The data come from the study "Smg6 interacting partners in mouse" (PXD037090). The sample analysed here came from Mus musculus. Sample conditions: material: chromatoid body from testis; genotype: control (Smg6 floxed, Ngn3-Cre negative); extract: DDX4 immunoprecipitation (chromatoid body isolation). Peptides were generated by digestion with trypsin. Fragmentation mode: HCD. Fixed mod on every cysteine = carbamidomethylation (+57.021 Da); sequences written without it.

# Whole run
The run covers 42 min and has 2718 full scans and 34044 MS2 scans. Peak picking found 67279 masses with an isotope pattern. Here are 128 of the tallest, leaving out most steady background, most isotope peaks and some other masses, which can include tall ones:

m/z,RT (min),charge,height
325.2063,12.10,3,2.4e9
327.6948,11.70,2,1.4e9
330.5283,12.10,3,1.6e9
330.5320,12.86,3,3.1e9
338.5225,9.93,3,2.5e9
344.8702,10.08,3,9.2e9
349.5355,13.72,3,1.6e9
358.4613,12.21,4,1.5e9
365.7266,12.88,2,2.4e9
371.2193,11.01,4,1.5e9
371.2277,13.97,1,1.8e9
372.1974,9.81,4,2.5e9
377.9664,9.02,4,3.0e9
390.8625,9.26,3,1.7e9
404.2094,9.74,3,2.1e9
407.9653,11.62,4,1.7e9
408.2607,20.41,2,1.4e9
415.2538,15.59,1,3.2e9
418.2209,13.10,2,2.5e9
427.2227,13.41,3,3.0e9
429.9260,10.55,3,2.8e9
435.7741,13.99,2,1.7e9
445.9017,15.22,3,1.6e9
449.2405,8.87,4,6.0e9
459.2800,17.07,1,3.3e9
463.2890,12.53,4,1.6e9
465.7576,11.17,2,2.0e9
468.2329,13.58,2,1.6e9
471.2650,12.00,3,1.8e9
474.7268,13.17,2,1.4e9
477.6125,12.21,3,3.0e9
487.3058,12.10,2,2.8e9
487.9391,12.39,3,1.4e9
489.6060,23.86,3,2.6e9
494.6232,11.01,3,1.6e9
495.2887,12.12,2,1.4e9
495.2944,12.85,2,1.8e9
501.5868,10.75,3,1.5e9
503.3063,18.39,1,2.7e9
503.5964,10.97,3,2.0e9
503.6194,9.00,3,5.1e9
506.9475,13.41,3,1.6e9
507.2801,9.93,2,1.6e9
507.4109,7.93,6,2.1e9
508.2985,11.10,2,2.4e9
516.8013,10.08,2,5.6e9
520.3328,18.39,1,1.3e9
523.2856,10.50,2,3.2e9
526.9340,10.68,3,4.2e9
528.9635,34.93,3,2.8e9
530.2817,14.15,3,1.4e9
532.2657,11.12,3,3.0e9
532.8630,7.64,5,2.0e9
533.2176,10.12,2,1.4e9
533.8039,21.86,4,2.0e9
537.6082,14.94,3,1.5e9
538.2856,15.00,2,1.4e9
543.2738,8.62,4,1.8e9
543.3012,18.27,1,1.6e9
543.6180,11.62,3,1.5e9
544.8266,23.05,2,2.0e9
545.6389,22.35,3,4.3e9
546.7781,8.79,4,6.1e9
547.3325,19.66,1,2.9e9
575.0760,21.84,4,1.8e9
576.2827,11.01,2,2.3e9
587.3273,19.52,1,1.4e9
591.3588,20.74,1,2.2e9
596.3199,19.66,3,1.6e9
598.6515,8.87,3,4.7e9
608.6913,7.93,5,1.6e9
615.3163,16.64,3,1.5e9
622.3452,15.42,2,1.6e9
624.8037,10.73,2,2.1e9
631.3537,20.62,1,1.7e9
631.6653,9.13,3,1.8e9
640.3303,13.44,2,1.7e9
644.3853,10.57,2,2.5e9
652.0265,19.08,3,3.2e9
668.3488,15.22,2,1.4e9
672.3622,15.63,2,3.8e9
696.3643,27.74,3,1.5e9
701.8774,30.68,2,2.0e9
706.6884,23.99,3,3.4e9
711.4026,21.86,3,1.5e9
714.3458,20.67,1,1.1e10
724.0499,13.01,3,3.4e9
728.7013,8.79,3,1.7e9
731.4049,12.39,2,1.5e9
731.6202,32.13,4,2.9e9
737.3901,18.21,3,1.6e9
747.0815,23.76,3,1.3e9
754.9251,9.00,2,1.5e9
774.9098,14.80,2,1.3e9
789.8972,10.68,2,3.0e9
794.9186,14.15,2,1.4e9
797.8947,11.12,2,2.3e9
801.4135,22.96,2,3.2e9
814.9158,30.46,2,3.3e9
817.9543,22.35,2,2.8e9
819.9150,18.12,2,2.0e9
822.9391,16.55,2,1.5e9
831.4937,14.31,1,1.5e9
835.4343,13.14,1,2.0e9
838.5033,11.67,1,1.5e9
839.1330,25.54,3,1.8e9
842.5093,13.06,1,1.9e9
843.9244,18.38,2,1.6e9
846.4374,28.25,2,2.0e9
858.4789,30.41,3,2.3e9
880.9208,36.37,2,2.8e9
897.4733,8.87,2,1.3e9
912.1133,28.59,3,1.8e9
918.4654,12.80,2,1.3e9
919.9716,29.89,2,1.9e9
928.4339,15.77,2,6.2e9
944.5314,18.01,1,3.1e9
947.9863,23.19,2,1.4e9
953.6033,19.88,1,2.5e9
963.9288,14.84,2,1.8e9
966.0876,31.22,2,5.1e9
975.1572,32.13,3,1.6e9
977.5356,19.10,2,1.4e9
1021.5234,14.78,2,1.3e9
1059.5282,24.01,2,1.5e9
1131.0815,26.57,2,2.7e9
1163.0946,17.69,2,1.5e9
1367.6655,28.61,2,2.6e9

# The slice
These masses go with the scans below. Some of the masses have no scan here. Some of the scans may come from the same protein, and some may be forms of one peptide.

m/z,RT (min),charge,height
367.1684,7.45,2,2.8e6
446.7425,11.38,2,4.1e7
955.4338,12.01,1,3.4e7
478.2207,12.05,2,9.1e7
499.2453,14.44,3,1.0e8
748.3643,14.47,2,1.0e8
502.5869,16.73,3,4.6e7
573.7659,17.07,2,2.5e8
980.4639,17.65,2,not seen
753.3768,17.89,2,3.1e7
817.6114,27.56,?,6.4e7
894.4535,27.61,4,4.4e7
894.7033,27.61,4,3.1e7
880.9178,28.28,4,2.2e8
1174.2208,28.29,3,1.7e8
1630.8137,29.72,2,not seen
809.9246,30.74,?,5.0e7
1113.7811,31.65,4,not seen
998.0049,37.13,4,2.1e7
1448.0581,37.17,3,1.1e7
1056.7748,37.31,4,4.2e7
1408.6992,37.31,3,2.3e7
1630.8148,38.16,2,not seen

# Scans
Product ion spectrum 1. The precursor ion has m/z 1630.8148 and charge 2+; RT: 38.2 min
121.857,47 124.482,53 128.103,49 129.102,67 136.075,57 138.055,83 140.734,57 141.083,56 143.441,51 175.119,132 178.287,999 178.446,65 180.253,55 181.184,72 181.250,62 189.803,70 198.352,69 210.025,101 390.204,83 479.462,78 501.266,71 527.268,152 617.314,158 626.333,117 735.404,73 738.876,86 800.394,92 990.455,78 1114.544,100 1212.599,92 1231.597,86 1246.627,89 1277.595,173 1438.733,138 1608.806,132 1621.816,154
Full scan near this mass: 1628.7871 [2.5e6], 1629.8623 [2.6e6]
Identified fragments:
- y1 +R, 175.119
- y3 +TN, 390.204
- y4 +H, 527.268
- y5 +V, 626.333
- y10, 1114.544
- y11 +Y, 1277.595
- b7, 800.394
- p-H2O++, 1621.816
- Imm-Y, 136.075
Putative IDs:
1) ALVMEQQPNGLLSVQFIDYGNMSVVHTNR, 90%

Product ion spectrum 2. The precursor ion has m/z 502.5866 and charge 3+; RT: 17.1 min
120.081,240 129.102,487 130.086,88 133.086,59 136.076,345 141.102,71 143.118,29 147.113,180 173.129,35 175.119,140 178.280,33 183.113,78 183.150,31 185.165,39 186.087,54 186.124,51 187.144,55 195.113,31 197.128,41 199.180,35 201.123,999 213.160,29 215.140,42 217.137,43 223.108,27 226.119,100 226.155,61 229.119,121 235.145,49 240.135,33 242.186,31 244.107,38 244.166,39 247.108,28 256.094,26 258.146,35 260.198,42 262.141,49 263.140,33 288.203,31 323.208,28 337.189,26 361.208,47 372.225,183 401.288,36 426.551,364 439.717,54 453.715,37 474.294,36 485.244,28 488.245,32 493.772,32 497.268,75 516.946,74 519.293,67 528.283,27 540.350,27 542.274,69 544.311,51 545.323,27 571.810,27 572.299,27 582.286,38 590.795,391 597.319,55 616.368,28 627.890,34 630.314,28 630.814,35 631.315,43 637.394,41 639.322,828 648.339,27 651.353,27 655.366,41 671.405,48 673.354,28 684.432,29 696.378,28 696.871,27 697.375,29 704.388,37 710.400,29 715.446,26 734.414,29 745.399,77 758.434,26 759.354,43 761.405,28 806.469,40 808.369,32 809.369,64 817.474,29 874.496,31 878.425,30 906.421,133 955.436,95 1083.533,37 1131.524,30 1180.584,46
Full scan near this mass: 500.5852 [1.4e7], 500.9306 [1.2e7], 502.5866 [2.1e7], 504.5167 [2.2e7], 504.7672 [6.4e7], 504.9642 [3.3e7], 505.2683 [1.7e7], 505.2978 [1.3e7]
Identified fragments:
- y1 +K, 147.113
- y3 +PQ, 372.225
- y4 +F, 519.293
- y5 +E, 648.339
- y6 +C, 808.369
- y7 +F, 955.436
- y8 +K, 1083.533
- y8++, 542.274
- y9 +P, 1180.584
- y9++, 590.795
- y10++ +P, 639.322
- y10+++, 426.551
- b2 +DL, 229.119
- y1-H2O, 129.102
- y1-NH3, 130.086
- y2-NH3, 258.146
- y5-NH3, 631.315
- y9-NH3++, 582.286
- y10-NH3++, 630.814
- a2, 201.123
- int(PP), 195.113
- int(PQ), 226.119
- int(PK), 226.155
- int(PPK), 323.208
- int(PPKFCE), 759.354
- int(PKFCEF), 809.369
- Imm-F, 120.081
Putative IDs:
1) DLPPKFCEFPQK, 99%

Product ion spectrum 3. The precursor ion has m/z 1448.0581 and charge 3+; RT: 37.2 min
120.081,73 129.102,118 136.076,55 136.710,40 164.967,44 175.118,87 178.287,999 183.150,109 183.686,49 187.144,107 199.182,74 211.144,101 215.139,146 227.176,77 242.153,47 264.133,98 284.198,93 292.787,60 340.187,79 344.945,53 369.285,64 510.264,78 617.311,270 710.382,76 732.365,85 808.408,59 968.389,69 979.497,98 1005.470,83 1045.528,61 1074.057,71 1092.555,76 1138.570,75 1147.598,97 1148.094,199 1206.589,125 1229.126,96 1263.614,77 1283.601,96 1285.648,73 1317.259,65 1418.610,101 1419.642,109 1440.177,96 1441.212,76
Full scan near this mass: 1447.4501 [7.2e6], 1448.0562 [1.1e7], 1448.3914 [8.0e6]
Identified fragments:
- y1 +R, 175.118
- y6, 732.365
- y9 +AEI, 1045.528
- b2 +TI, 215.139
- b11-H2O, 1147.598
- b21-NH3++, 1138.570
- a2, 187.144
- Imm-F, 120.081
- Imm-Y, 136.076
Putative IDs:
1) TIAPGFKTSVYVSHINDLSDFYIQLIEDEAEINNLSER isolated at M+1, 55%

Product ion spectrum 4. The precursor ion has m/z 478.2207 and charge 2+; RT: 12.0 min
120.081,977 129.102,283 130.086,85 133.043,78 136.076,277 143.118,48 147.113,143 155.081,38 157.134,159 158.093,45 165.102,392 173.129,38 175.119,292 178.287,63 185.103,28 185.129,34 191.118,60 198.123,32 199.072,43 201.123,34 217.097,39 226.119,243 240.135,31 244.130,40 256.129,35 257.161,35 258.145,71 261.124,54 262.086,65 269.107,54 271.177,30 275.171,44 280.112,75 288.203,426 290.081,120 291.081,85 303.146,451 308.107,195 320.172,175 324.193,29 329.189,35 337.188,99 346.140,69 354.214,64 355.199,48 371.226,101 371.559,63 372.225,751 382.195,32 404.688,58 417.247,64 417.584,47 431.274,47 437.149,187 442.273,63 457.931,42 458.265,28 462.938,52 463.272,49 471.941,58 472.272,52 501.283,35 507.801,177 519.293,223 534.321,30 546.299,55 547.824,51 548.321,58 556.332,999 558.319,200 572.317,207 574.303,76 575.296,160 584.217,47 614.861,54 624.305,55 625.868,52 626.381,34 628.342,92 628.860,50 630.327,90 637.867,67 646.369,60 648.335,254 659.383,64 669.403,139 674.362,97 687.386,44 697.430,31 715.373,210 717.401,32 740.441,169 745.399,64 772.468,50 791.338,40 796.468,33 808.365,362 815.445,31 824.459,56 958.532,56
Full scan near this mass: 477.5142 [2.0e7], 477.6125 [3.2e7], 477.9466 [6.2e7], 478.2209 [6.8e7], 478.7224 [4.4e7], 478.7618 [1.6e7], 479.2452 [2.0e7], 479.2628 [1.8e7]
Relative to scan 2, the neutral mass is about 550.31 Da lighter. Shared peaks include that scan's y1, y3, y4, y5 and y6.
Identified fragments:
- y1 +K, 147.113
- y2 +Q, 275.171
- y3 +P, 372.225
- y4 +F, 519.293
- y5 +E, 648.335
- y6 +C, 808.365
- y6++, 404.688
- b2 +FC, 308.107
- b3 +E, 437.149
- b4 +F, 584.217
- y1-H2O, 129.102
- y1-NH3, 130.086
- y2-H2O, 257.161
- y2-NH3, 258.145
- y3-H2O, 354.214
- y3-NH3, 355.199
- y4-H2O, 501.283
- y5-H2O, 630.327
- y6-NH3, 791.338
- a2, 280.112
- Imm-F, 120.081
- Imm-C(cam), 133.043
Putative IDs:
1) FCEFPQK, 99%
Likely co-fragmented peptide: YRPGTVALREIR, 3+, precursor 477.61. Ions: y1 175.119, y2 288.203, b2 320.172, y3 417.247, b5 575.296, b6 674.362, b7 745.399

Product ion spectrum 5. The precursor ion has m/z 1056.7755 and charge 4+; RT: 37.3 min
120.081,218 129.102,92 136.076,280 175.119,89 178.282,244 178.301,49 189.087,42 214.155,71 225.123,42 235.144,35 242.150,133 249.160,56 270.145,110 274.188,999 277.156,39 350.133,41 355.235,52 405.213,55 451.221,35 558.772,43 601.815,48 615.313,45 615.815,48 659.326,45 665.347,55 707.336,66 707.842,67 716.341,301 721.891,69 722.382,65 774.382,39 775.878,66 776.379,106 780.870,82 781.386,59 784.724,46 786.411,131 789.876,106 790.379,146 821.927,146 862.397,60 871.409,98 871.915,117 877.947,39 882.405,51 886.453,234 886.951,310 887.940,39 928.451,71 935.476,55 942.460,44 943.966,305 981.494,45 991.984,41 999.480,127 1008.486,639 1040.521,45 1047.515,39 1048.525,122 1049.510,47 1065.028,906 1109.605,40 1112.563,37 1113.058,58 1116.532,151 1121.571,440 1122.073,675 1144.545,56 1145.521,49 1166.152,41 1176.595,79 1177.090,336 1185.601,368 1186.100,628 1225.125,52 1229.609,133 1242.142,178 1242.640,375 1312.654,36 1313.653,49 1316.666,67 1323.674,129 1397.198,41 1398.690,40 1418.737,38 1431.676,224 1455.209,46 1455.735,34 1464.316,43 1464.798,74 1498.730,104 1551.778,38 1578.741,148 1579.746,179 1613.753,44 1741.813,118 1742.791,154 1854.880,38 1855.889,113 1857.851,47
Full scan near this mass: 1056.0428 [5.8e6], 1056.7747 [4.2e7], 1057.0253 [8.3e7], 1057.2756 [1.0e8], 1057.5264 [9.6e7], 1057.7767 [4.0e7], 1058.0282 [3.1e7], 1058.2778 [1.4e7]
Identified fragments:
- y1 +R, 175.119
- y2 +V, 274.188
- y11++, 665.347
- y12++ +I, 721.891
- y13++ +E, 786.411
- y14++ +A, 821.927
- y15++ +E, 886.453
- y16++ +D, 943.966
- y17++ +E, 1008.486
- y18++ +I, 1065.028
- y19++ +L, 1121.571
- y20++ +Q, 1185.601
- y21++ +I, 1242.142
- y22++ +Y, 1323.674
- y23++ +F, 1397.198
- b2 +TS, 189.087
- b4 +VY, 451.221
- b7 +VSH, 774.382
- b10 +IND, 1116.532
- b10++, 558.772
- b11 +L, 1229.609
- b11++, 615.313
- b13 +SD, 1431.676
- b13++, 716.341
- b14 +F, 1578.741
- b14++, 789.876
- b15 +Y, 1741.813
- b15++, 871.409
- b16 +I, 1854.880
- b17++ +Q, 991.984
- b18++ +L, 1048.525
- y11-NH3, 1312.654
- y15-NH3++, 877.947
- y17-H2O++, 999.480
- y19-H2O++, 1112.563
- y19-NH3++, 1113.058
- y20-H2O++, 1176.595
- y20-NH3++, 1177.090
- b3-H2O, 270.145
- b13-H2O++, 707.336
- b14-H2O++, 780.870
- b15-H2O++, 862.397
- int(IQ-CO), 214.155
- int(IQ), 242.150
- int(YI-CO), 249.160
- int(YI), 277.156
- int(SDF), 350.133
- int(IQL), 355.235
- int(YIQ), 405.213
- Imm-F, 120.081
- Imm-Y, 136.076
- b11++ M+1, 615.815
- b13-H2O++ M+1, 707.842
- b14++ M+1, 790.379
- b15++ M+1, 871.915
- y15++ M+1, 886.951
- y19++ M+1, 1122.073
- y20++ M+1, 1186.100
- y21++ M+1, 1242.640
- y11-NH3 M+1, 1313.653
- b14 M+1, 1579.746
Putative IDs:
1) TSVYVSHINDLSDFYIQLIEDEAEINNLSERLNDVR, 99%

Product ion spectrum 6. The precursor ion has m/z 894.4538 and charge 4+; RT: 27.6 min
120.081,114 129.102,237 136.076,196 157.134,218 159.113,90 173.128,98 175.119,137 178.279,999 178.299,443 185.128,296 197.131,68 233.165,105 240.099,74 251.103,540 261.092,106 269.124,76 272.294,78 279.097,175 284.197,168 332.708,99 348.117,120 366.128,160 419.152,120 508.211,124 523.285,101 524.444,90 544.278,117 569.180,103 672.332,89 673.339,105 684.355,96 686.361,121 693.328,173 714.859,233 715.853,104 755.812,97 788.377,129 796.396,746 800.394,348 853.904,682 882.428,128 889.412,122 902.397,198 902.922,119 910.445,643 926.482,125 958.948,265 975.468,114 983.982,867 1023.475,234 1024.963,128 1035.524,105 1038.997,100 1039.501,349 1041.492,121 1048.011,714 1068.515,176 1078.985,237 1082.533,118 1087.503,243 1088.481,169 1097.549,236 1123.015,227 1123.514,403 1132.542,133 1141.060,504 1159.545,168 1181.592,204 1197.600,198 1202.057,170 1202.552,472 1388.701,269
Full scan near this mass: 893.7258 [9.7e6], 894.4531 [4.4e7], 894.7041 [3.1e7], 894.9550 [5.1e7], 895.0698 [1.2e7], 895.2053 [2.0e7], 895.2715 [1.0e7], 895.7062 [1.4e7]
Identified fragments:
- y1 +R, 175.119
- y13++, 714.859
- y14++ +Y, 796.396
- y15++ +D, 853.904
- y16++ +I, 910.445
- y17++ +F, 983.982
- y18++ +Q, 1048.011
- y19++ +V, 1097.549
- y20++ +S, 1141.060
- y21++ +L, 1197.600
- b2 +AL, 185.128
- b3 +V, 284.197
- b5 +ME, 544.278
- b6 +Q, 672.332
- b7 +Q, 800.394
- b10 +PNG, 1068.515
- b11 +L, 1181.592
- y17-NH3++, 975.468
- y18-H2O++, 1038.997
- y18-NH3++, 1039.501
- y20-NH3++, 1132.542
- a2, 157.134
- int(DY-CO), 251.103
- int(ME), 261.092
- int(PNG), 269.124
- int(DY), 279.097
- Imm-F, 120.081
- Imm-Y, 136.076
Putative IDs:
1) ALVMEQQPNGLLSVQFIDYGNMSVVHTNRTGR, 99%

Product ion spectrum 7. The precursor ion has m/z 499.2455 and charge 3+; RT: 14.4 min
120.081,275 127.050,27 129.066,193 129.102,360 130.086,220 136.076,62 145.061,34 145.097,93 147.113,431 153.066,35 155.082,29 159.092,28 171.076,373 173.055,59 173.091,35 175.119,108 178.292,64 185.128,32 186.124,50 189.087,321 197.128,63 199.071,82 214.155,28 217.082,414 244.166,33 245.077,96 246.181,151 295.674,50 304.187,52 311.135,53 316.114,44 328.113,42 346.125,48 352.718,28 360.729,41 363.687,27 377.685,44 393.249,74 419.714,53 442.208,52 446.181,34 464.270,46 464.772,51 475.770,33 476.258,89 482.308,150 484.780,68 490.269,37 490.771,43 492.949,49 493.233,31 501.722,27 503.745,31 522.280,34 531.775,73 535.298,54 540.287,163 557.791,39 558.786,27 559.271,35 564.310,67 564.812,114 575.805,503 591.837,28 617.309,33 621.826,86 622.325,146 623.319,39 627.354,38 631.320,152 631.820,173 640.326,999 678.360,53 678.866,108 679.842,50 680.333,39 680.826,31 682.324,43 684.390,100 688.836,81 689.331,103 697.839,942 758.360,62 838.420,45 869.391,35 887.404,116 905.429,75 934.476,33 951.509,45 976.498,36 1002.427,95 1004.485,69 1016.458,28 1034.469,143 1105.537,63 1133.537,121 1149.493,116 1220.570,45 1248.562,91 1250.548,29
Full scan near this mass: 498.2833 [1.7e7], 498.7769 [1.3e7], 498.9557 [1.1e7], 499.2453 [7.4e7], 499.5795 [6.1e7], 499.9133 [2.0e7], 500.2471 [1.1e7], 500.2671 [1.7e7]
Identified fragments:
- y1 +K, 147.113
- y2 +V, 246.181
- y3 +F, 393.249
- y3++, 197.128
- y5 +CE, 682.324
- y6 +R, 838.420
- y6++, 419.714
- y7 +I, 951.509
- y7++, 476.258
- y8++ +Q, 540.287
- y9++ +A, 575.805
- y10++ +E, 640.326
- y11++ +D, 697.839
- b2 +TD, 217.082
- b3 +E, 346.125
- b10, 1250.548
- y1-H2O, 129.102
- y1-NH3, 130.086
- y7-NH3, 934.476
- y8-NH3++, 531.775
- y10-H2O++, 631.320
- y11-H2O++, 688.836
- y11-NH3++, 689.331
- b2-H2O, 199.071
- b3-H2O, 328.113
- a2, 189.087
- int(DE), 245.077
- int(DEA), 316.114
- int(RCE), 446.181
- Imm-F, 120.081
- y10-H2O++ M+1, 631.820
Putative IDs:
1) TDEAQIRCEFVK, 99%

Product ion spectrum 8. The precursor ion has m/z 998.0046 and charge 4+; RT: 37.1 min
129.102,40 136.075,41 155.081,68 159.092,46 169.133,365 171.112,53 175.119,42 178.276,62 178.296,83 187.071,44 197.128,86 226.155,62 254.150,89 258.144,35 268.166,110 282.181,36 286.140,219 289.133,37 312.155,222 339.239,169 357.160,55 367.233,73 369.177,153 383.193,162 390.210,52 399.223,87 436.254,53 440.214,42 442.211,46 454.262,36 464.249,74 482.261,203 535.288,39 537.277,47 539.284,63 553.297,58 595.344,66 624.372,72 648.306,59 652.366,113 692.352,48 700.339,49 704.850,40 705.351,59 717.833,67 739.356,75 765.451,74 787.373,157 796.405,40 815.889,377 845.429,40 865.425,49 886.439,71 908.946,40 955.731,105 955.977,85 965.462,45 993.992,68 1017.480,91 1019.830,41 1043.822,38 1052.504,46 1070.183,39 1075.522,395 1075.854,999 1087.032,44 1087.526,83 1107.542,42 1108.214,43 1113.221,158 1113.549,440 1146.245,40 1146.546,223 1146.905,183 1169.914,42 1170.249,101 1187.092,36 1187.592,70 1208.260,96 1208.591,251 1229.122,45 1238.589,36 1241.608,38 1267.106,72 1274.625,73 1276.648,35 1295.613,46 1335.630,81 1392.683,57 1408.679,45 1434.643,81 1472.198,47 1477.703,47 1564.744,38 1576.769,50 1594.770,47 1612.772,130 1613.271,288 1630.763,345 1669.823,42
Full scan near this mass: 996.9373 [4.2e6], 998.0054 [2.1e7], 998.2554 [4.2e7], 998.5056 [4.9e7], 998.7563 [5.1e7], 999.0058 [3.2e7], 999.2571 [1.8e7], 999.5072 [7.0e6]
Identified fragments:
- y1 +R, 175.119
- y3 +SQ, 390.210
- y4 +F, 537.277
- y5 +Y, 700.339
- y6 +S, 787.373
- y7 +V, 886.439
- y8 +M, 1017.480
- y10 +KE, 1274.625
- y11 +C, 1434.643
- y11++, 717.833
- y13 +PV, 1630.763
- y13++, 815.889
- y14++ +V, 865.425
- y15++ +S, 908.946
- y17++ +GL, 993.992
- y18++ +W, 1087.032
- y20++ +SL, 1187.092
- y21++ +C, 1267.106
- y22++ +H, 1335.630
- y24++ +CL, 1472.198
- y27++ +PAL, 1612.772
- y27+++, 1075.522
- y28+++ +L, 1113.221
- y29+++ +V, 1146.245
- y30+++ +A, 1169.914
- y31+++ +D, 1208.260
- b2 +LG, 171.112
- b3 +P, 268.166
- b4 +V, 367.233
- b5 +D, 482.261
- b6 +A, 553.297
- b7 +V, 652.366
- b8 +L, 765.451
- b5-H2O, 464.249
- b6-H2O, 535.288
- a4, 339.239
- a7, 624.372
- int(GPV), 254.150
- int(GLS), 258.144
- int(LPA), 282.181
- int(VDA), 286.140
- int(PVD), 312.155
- int(PVC), 357.160
- int(GPVD), 369.177
- int(PVDA), 383.193
- int(DAVL), 399.223
- int(PALC), 442.211
- int(PVDAVL), 595.344
- int(PALCLH), 692.352
- Imm-Y, 136.075
- Imm-W, 159.092
- y27+++ M+1, 1075.854
- y18++ M+1, 1087.526
- y28+++ M+1, 1113.549
- y30+++ M+1, 1170.249
- y20++ M+1, 1187.592
- y31+++ M+1, 1208.591
- y27++ M+1, 1613.271
Putative IDs:
1) LGPVDAVLPALCLHCSLWGLSVPVCKEMVSYFSQR, 99%

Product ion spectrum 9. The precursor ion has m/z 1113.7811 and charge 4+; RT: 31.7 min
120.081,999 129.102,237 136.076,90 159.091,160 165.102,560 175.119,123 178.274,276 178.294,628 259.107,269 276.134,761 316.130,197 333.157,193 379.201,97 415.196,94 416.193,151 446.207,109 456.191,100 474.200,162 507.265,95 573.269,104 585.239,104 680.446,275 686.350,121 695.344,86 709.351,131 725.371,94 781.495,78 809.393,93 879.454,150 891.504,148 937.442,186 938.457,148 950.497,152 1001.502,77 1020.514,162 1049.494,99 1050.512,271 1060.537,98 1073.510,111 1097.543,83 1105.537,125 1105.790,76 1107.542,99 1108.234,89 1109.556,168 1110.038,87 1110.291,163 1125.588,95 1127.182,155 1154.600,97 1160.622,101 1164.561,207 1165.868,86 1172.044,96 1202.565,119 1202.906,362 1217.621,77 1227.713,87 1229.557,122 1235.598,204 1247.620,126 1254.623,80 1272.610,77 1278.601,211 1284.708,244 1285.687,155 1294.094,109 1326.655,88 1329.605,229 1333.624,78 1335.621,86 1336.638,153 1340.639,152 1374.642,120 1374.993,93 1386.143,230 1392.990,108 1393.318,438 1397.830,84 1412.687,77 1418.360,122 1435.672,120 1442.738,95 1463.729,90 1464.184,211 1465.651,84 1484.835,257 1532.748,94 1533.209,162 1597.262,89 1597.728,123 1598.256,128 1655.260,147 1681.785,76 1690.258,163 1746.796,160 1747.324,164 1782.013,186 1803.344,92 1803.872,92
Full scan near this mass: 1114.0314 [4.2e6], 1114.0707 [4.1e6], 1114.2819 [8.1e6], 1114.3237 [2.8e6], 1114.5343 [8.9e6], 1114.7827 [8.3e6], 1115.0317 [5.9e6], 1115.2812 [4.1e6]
Identified fragments:
- y3 +TMK, 379.201
- y4 +Q, 507.265
- y6 +TT, 709.351
- y8 +GL, 879.454
- y9 +A, 950.497
- y13, 1336.638
- y19++, 1049.494
- y32+++, 1164.561
- y38+++, 1392.990
- y39+++ +Q, 1435.672
- b2 +FQ, 276.134
- b3 +G, 333.157
- y1-H2O, 129.102
- y10-H2O, 1060.537
- y20-NH3++, 1097.543
- b2-NH3, 259.107
- b3-NH3, 316.130
- b4-H2O, 416.193
- b25-H2O++, 1412.687
- int(WEV), 415.196
- int(GTWE), 474.200
- Imm-F, 120.081
- Imm-W, 159.091
- y38+++ M+1, 1393.318
Putative IDs:
1) FQGTWEVILADEHGVIAEDMISRFPCNGNSQAGLTTQTMK, 90%
Likely co-fragmented peptide: MSVQPTVSLGGFEITPPVVLR, 2+, precursor 1114.11. Ions: y1 175.119, b4 446.207, y6 680.446, y7 781.495, y11 1227.713, y17 1782.013

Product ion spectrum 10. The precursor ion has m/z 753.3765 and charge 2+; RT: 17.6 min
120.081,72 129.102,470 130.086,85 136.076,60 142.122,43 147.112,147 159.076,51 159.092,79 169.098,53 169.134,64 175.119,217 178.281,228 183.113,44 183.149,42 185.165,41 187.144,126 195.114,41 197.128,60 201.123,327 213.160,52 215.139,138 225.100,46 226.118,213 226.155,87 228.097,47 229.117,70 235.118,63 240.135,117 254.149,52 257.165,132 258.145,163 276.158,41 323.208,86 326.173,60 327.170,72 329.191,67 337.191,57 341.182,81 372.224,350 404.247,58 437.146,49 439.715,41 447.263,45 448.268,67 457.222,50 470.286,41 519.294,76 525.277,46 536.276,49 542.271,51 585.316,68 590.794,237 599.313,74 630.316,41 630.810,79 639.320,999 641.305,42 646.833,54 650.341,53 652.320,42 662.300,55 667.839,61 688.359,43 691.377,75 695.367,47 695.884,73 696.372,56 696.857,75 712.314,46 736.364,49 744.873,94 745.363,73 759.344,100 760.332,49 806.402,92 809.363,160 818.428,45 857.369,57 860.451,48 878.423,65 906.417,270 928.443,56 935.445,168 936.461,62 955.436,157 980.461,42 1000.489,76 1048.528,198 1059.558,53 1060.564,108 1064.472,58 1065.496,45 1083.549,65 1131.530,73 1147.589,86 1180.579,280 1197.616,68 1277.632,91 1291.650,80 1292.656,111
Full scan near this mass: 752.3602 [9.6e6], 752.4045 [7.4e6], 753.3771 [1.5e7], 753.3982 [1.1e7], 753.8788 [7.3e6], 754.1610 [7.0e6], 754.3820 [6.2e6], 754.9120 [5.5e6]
Same neutral mass as scan 2, at another charge and at about the same time. Shared peaks include scan 2's y1, y3, y4, y7, y8++, y9, y9++ and y10++.
Identified fragments:
- y1 +K, 147.112
- y3 +PQ, 372.224
- y4 +F, 519.294
- y7 +FCE, 955.436
- y8++ +K, 542.271
- y9 +P, 1180.579
- y9++, 590.794
- y10 +P, 1277.632
- y10++, 639.320
- b2 +DL, 229.117
- b3 +P, 326.173
- y1-H2O, 129.102
- y1-NH3, 130.086
- y2-NH3, 258.145
- y5-H2O, 630.316
- y10-NH3++, 630.810
- b6-NH3++, 341.182
- a2, 201.123
- p-NH3++, 744.873
- int(PPK), 323.208
- int(FCE), 437.146
- int(PKFCE), 662.300
- int(PPKFCE), 759.344
- int(PKFCEF), 809.363
- Imm-F, 120.081
Putative IDs:
1) DLPPKFCEFPQK, 99%

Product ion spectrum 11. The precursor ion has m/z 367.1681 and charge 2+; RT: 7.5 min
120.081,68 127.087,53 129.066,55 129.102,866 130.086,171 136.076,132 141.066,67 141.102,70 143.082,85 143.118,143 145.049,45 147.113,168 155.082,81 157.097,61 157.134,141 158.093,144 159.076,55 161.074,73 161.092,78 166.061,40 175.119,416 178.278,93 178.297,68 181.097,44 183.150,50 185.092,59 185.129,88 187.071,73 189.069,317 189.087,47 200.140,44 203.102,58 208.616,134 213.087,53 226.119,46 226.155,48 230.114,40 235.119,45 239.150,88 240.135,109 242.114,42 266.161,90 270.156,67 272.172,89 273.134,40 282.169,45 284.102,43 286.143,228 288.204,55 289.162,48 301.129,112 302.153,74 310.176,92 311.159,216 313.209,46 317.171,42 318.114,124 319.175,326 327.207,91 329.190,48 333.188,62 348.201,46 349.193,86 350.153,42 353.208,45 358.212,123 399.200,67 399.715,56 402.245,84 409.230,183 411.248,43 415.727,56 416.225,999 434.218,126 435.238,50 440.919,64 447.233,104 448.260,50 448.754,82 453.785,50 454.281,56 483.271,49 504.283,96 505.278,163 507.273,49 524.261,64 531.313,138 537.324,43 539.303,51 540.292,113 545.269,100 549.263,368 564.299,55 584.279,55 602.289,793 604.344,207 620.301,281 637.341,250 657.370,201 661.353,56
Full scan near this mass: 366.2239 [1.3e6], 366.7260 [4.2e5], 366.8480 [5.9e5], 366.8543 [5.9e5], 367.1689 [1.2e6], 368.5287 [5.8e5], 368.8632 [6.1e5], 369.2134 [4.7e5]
Identified fragments:
- y1 +R, 175.119
- y3 +SG, 319.175
- y4 +P, 416.225
- y4++, 208.616
- y5 +E, 545.269
- y6 +G, 602.289
- b2 +MG, 189.069
- b3 +E, 318.114
- y1-NH3, 158.093
- y4-NH3, 399.200
- y6-H2O, 584.279
- a2, 161.074
- int(PSG), 242.114
Putative IDs:
1) MGEPSGR, 98%

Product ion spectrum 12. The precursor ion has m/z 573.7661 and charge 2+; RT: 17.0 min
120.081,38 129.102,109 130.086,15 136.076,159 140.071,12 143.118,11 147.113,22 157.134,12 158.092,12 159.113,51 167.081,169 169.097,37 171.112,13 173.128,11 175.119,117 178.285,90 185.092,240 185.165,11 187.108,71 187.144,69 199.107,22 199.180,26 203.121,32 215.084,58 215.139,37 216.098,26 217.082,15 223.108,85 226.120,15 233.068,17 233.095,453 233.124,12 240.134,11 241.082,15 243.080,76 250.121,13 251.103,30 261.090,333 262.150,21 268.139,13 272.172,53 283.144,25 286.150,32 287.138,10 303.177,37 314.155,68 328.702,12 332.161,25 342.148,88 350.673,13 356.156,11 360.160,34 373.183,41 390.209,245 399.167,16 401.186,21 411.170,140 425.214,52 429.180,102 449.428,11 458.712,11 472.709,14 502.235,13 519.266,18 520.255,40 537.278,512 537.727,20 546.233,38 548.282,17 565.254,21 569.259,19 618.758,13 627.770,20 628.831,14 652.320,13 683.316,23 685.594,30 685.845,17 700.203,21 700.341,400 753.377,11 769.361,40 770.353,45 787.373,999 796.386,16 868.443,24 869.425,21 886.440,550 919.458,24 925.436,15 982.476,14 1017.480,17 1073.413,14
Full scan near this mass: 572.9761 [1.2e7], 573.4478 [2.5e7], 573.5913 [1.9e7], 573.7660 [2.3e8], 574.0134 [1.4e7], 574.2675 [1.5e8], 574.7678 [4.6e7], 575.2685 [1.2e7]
Relative to scan 8, this peptide measures about 2842.47 Da lighter. The peaks in common include that scan's y1, y3, y4, y5, y6, y7 and y8.
Identified fragments:
- y1 +R, 175.119
- y2 +Q, 303.177
- y3 +S, 390.209
- y4 +F, 537.278
- y5 +Y, 700.341
- y5++, 350.673
- y6 +S, 787.373
- y7 +V, 886.440
- y8 +M, 1017.480
- b2 +EM, 261.090
- b3 +V, 360.160
- y1-NH3, 158.092
- y2-NH3, 286.150
- y3-NH3, 373.183
- y4-H2O, 519.266
- y4-NH3, 520.255
- y5-NH3, 683.316
- y6-H2O, 769.361
- y6-NH3, 770.353
- b2-H2O, 243.080
- b3-H2O, 342.148
- b4-H2O, 429.180
- a2, 233.095
- a3, 332.161
- p-NH3++, 565.254
- int(VS-CO), 159.113
- int(VS-H2O), 169.097
- int(VS), 187.108
- int(SQ), 216.098
- int(SY-CO), 223.108
- int(SY), 251.103
- Imm-F, 120.081
- Imm-Y, 136.076
Putative IDs:
1) EMVSYFSQR, 99%

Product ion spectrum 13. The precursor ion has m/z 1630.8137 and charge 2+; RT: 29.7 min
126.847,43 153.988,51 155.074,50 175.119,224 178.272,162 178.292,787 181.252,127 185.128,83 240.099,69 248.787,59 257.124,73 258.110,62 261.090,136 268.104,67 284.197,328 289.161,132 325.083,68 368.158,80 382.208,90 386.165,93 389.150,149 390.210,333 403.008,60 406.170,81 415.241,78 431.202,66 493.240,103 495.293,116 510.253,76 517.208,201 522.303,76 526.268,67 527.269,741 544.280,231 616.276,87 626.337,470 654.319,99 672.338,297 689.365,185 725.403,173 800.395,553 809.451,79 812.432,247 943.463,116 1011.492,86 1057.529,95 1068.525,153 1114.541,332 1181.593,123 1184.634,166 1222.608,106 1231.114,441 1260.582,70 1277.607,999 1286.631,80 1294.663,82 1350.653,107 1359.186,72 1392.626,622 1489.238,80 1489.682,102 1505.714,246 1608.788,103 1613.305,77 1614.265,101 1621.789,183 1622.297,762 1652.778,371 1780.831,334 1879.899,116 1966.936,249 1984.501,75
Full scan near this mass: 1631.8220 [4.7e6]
Same precursor as scan 1, but 8 min earlier. Shared peaks include scan 1's b7, y1, y3, y4, y5, y10 and y11.
Identified fragments:
- y1 +R, 175.119
- y2 +N, 289.161
- y3 +T, 390.210
- y4 +H, 527.269
- y5 +V, 626.337
- y6 +V, 725.403
- y7 +S, 812.432
- y8 +M, 943.463
- y9 +N, 1057.529
- y10 +G, 1114.541
- y11 +Y, 1277.607
- y12 +D, 1392.626
- y13 +I, 1505.714
- y14 +F, 1652.778
- y15 +Q, 1780.831
- y16 +V, 1879.899
- y17 +S, 1966.936
- y22++, 1231.114
- y24++ +QQ, 1359.186
- y26++ +ME, 1489.238
- b2 +AL, 185.128
- b3 +V, 284.197
- b4 +M, 415.241
- b5 +E, 544.280
- b6 +Q, 672.338
- b7 +Q, 800.395
- b9 +PN, 1011.492
- b10 +G, 1068.525
- b11 +L, 1181.593
- b12 +L, 1294.663
- y11-NH3, 1260.582
- y22-NH3++, 1222.608
- y23-NH3++, 1286.631
- y24-NH3++, 1350.653
- b5-H2O, 526.268
- b6-H2O, 654.319
- p-H2O++, 1621.789
- p-NH3++, 1622.297
- int(EQ-H2O), 240.099
- int(QQ), 257.124
- int(EQ), 258.110
- int(ME), 261.090
- int(EQQ-H2O), 368.158
- int(PNGL), 382.208
- int(EQQ), 386.165
- int(MEQ), 389.150
- int(PNGLL), 495.293
- int(MEQQ), 517.208
Putative IDs:
1) ALVMEQQPNGLLSVQFIDYGNMSVVHTNR, 99%

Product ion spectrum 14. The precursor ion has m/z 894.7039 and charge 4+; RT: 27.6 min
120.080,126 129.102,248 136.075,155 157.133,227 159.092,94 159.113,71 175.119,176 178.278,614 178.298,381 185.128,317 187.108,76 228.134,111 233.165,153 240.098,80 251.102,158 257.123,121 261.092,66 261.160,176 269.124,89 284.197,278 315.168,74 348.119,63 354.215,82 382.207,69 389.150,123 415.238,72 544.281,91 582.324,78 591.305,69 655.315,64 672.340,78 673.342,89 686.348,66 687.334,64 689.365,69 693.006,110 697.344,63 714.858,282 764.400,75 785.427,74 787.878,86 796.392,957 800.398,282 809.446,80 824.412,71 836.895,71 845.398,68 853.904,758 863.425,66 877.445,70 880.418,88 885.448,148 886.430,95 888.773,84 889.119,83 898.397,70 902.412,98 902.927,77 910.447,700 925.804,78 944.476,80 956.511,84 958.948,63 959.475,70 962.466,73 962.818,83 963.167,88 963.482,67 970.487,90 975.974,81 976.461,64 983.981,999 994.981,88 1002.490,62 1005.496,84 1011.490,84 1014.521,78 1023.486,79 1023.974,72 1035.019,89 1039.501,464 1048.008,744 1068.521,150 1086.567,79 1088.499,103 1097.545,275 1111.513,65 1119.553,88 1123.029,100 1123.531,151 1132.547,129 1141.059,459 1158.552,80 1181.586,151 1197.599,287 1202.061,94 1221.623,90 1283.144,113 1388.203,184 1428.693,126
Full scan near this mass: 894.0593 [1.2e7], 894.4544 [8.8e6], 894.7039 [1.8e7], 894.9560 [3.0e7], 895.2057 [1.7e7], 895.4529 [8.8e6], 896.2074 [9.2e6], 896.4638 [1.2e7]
Identified fragments:
- y1 +R, 175.119
- y12++, 686.348
- y13++ +G, 714.858
- y14++ +Y, 796.392
- y15++ +D, 853.904
- y16++ +I, 910.447
- y17++ +F, 983.981
- y18++ +Q, 1048.008
- y19++ +V, 1097.545
- y20++ +S, 1141.059
- y21++ +L, 1197.599
- y25++, 1388.203
- y25+++, 925.804
- b2 +AL, 185.128
- b3 +V, 284.197
- b4 +M, 415.238
- b5 +E, 544.281
- b6 +Q, 672.340
- b7 +Q, 800.398
- b9 +PN, 1011.490
- b10 +G, 1068.521
- b11 +L, 1181.586
- y7-NH3, 824.412
- y14-NH3++, 787.878
- y15-NH3++, 845.398
- y18-NH3++, 1039.501
- y20-NH3++, 1132.547
- b6-NH3, 655.315
- b8-NH3, 880.418
- a2, 157.133
- int(SV-CO), 159.113
- int(SV), 187.108
- int(VQ), 228.134
- int(FI-CO), 233.165
- int(QQ), 257.123
- int(ME), 261.092
- int(FI), 261.160
- int(PNG), 269.124
- int(SVQ), 315.168
- int(PNGL), 382.207
- int(MEQ), 389.150
- int(PNGLLS), 582.324
- Imm-F, 120.080
- Imm-Y, 136.075
- b6 M+1, 673.342
Putative IDs:
1) ALVMEQQPNGLLSVQFIDYGNMSVVHTNRTGR isolated at M+1, 99%

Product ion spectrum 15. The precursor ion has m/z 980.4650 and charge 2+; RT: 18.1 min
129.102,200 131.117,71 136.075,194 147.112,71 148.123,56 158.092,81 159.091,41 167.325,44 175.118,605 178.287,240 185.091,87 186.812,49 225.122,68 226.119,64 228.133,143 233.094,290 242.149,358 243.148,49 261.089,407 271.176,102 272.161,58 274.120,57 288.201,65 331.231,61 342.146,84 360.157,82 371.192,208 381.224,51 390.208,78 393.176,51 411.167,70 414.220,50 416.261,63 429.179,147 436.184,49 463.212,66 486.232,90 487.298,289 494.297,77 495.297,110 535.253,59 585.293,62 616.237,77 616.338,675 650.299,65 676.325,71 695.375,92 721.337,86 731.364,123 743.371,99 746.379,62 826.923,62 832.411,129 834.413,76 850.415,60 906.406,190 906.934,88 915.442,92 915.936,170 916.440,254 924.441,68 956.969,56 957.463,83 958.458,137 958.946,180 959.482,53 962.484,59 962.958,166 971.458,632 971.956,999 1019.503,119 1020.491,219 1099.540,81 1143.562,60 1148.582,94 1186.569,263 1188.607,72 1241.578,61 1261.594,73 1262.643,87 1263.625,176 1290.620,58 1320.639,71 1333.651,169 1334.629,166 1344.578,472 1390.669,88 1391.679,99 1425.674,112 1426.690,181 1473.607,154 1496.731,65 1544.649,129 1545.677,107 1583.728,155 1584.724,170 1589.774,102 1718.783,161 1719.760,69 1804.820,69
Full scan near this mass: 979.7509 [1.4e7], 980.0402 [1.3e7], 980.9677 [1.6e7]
Relative to scan 12, the neutral mass is about 813.40 Da heavier. The peaks in common include scan 12's b2, b3 and y1.
Identified fragments:
- y1 +R, 175.118
- y2 +I, 288.201
- y3 +Q, 416.261
- y4 +A, 487.298
- y5 +E, 616.338
- y6 +D, 731.364
- y7 +T, 832.411
- y14++, 850.415
- y15++ +M, 915.936
- b2 +EM, 261.089
- b3 +V, 360.157
- b11, 1344.578
- b12 +E, 1473.607
- b13 +A, 1544.649
- y1-NH3, 158.092
- y2-NH3, 271.176
- y9-NH3, 1099.540
- y10-NH3, 1186.569
- y11-NH3, 1333.651
- y13-NH3, 1583.728
- y15-H2O++, 906.934
- b3-H2O, 342.146
- b4-H2O, 429.179
- a2, 233.094
- p-H2O++, 971.458
- p-NH3++, 971.956
- int(QI), 242.149
- Imm-Y, 136.075
- y15++ M+1, 916.440
- y13-NH3 M+1, 1584.724
Putative IDs:
1) EMVSYFSQRTDEAQIR, 99%

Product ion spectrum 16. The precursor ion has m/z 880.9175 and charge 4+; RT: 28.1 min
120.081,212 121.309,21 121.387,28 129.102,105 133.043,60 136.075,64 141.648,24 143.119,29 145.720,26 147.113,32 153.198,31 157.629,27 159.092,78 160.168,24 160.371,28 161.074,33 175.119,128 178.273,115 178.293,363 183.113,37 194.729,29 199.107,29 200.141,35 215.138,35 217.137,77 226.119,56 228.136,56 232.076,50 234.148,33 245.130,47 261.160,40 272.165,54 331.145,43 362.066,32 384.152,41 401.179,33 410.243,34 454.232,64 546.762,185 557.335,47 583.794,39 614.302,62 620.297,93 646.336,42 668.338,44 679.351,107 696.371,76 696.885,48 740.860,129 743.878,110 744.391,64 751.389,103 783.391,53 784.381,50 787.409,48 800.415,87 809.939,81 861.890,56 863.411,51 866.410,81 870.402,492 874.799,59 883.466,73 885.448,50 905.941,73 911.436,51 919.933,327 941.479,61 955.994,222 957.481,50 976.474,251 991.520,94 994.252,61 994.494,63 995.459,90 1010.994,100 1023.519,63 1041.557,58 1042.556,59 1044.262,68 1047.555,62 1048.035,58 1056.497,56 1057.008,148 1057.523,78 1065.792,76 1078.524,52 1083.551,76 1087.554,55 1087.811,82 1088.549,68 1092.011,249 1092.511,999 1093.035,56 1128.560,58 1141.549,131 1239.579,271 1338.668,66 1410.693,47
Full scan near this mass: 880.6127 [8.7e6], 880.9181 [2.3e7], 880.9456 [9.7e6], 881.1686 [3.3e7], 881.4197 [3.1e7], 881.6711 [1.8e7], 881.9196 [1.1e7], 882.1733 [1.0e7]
Identified fragments:
- y1 +R, 175.119
- y5, 751.389
- y6 +D, 866.410
- y7 +E, 995.459
- y8 +P, 1092.511
- y8++, 546.762
- y9 +F, 1239.579
- y9++, 620.297
- y10 +V, 1338.668
- b5, 646.336
- b6 +H, 783.391
- b10++, 583.794
- b12++ +WQ, 740.860
- b13++ +S, 784.381
- b15++ +GD, 870.402
- b16++ +V, 919.933
- b17++ +I, 976.474
- b18++ +C, 1056.497
- b19++ +A, 1092.011
- b20++ +V, 1141.549
- b15-NH3++, 861.890
- b16-NH3++, 911.436
- int(NL-CO), 200.141
- int(PQ), 226.119
- int(NL), 228.136
- int(CA), 232.076
- int(FP), 245.130
- int(CAV), 331.145
- Imm-F, 120.081
- Imm-C(cam), 133.043
- Imm-Y, 136.075
- Imm-W, 159.092
Putative IDs:
1) TRPQYHTGPQWQSGDVICAVFPEDNLWYR, 99%

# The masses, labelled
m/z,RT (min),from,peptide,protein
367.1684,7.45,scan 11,MGEPSGR,Tdrd6
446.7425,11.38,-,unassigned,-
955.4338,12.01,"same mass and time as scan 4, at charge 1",FCEFPQK,Tdrd6
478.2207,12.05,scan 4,FCEFPQK,Tdrd6
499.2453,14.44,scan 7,TDEAQIRCEFVK,Tdrd6
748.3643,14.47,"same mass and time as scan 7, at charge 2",TDEAQIRCEFVK,Tdrd6
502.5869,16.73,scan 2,DLPPKFCEFPQK,Tdrd6
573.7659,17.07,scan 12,EMVSYFSQR,Tdrd6
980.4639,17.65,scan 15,EMVSYFSQRTDEAQIR,Tdrd6
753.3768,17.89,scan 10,DLPPKFCEFPQK,Tdrd6
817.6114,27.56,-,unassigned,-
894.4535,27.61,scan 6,ALVMEQQPNGLLSVQFIDYGNMSVVHTNRTGR,Tdrd6
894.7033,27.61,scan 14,ALVMEQQPNGLLSVQFIDYGNMSVVHTNRTGR isolated at M+1,Tdrd6
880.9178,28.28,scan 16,TRPQYHTGPQWQSGDVICAVFPEDNLWYR,Tdrd6
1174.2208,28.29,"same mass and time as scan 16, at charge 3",TRPQYHTGPQWQSGDVICAVFPEDNLWYR,Tdrd6
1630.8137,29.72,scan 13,ALVMEQQPNGLLSVQFIDYGNMSVVHTNR,Tdrd6
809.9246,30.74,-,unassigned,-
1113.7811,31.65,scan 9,FQGTWEVILADEHGVIAEDMISRFPCNGNSQAGLTTQTMK,Tdrd6
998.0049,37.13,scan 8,LGPVDAVLPALCLHCSLWGLSVPVCKEMVSYFSQR,Tdrd6
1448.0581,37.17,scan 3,TIAPGFKTSVYVSHINDLSDFYIQLIEDEAEINNLSER isolated at M+1 (uncertain),"Tdrd6, if the peptide is right"
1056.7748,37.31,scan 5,TSVYVSHINDLSDFYIQLIEDEAEINNLSERLNDVR,Tdrd6
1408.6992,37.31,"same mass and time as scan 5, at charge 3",TSVYVSHINDLSDFYIQLIEDEAEINNLSERLNDVR,Tdrd6
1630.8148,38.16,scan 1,ALVMEQQPNGLLSVQFIDYGNMSVVHTNR,Tdrd6

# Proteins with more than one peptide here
- Scans 1, 2, 4, 5, 6, 7, 8, 9, 10, 11, 12, 13, 14, 15 and 16: 12 peptides of Tudor domain-containing protein 6 (Tdrd6, P61407). These scans cover residues 1287-1305 and 1313-1496 of its 2134 residues. Scan 3 may belong here too.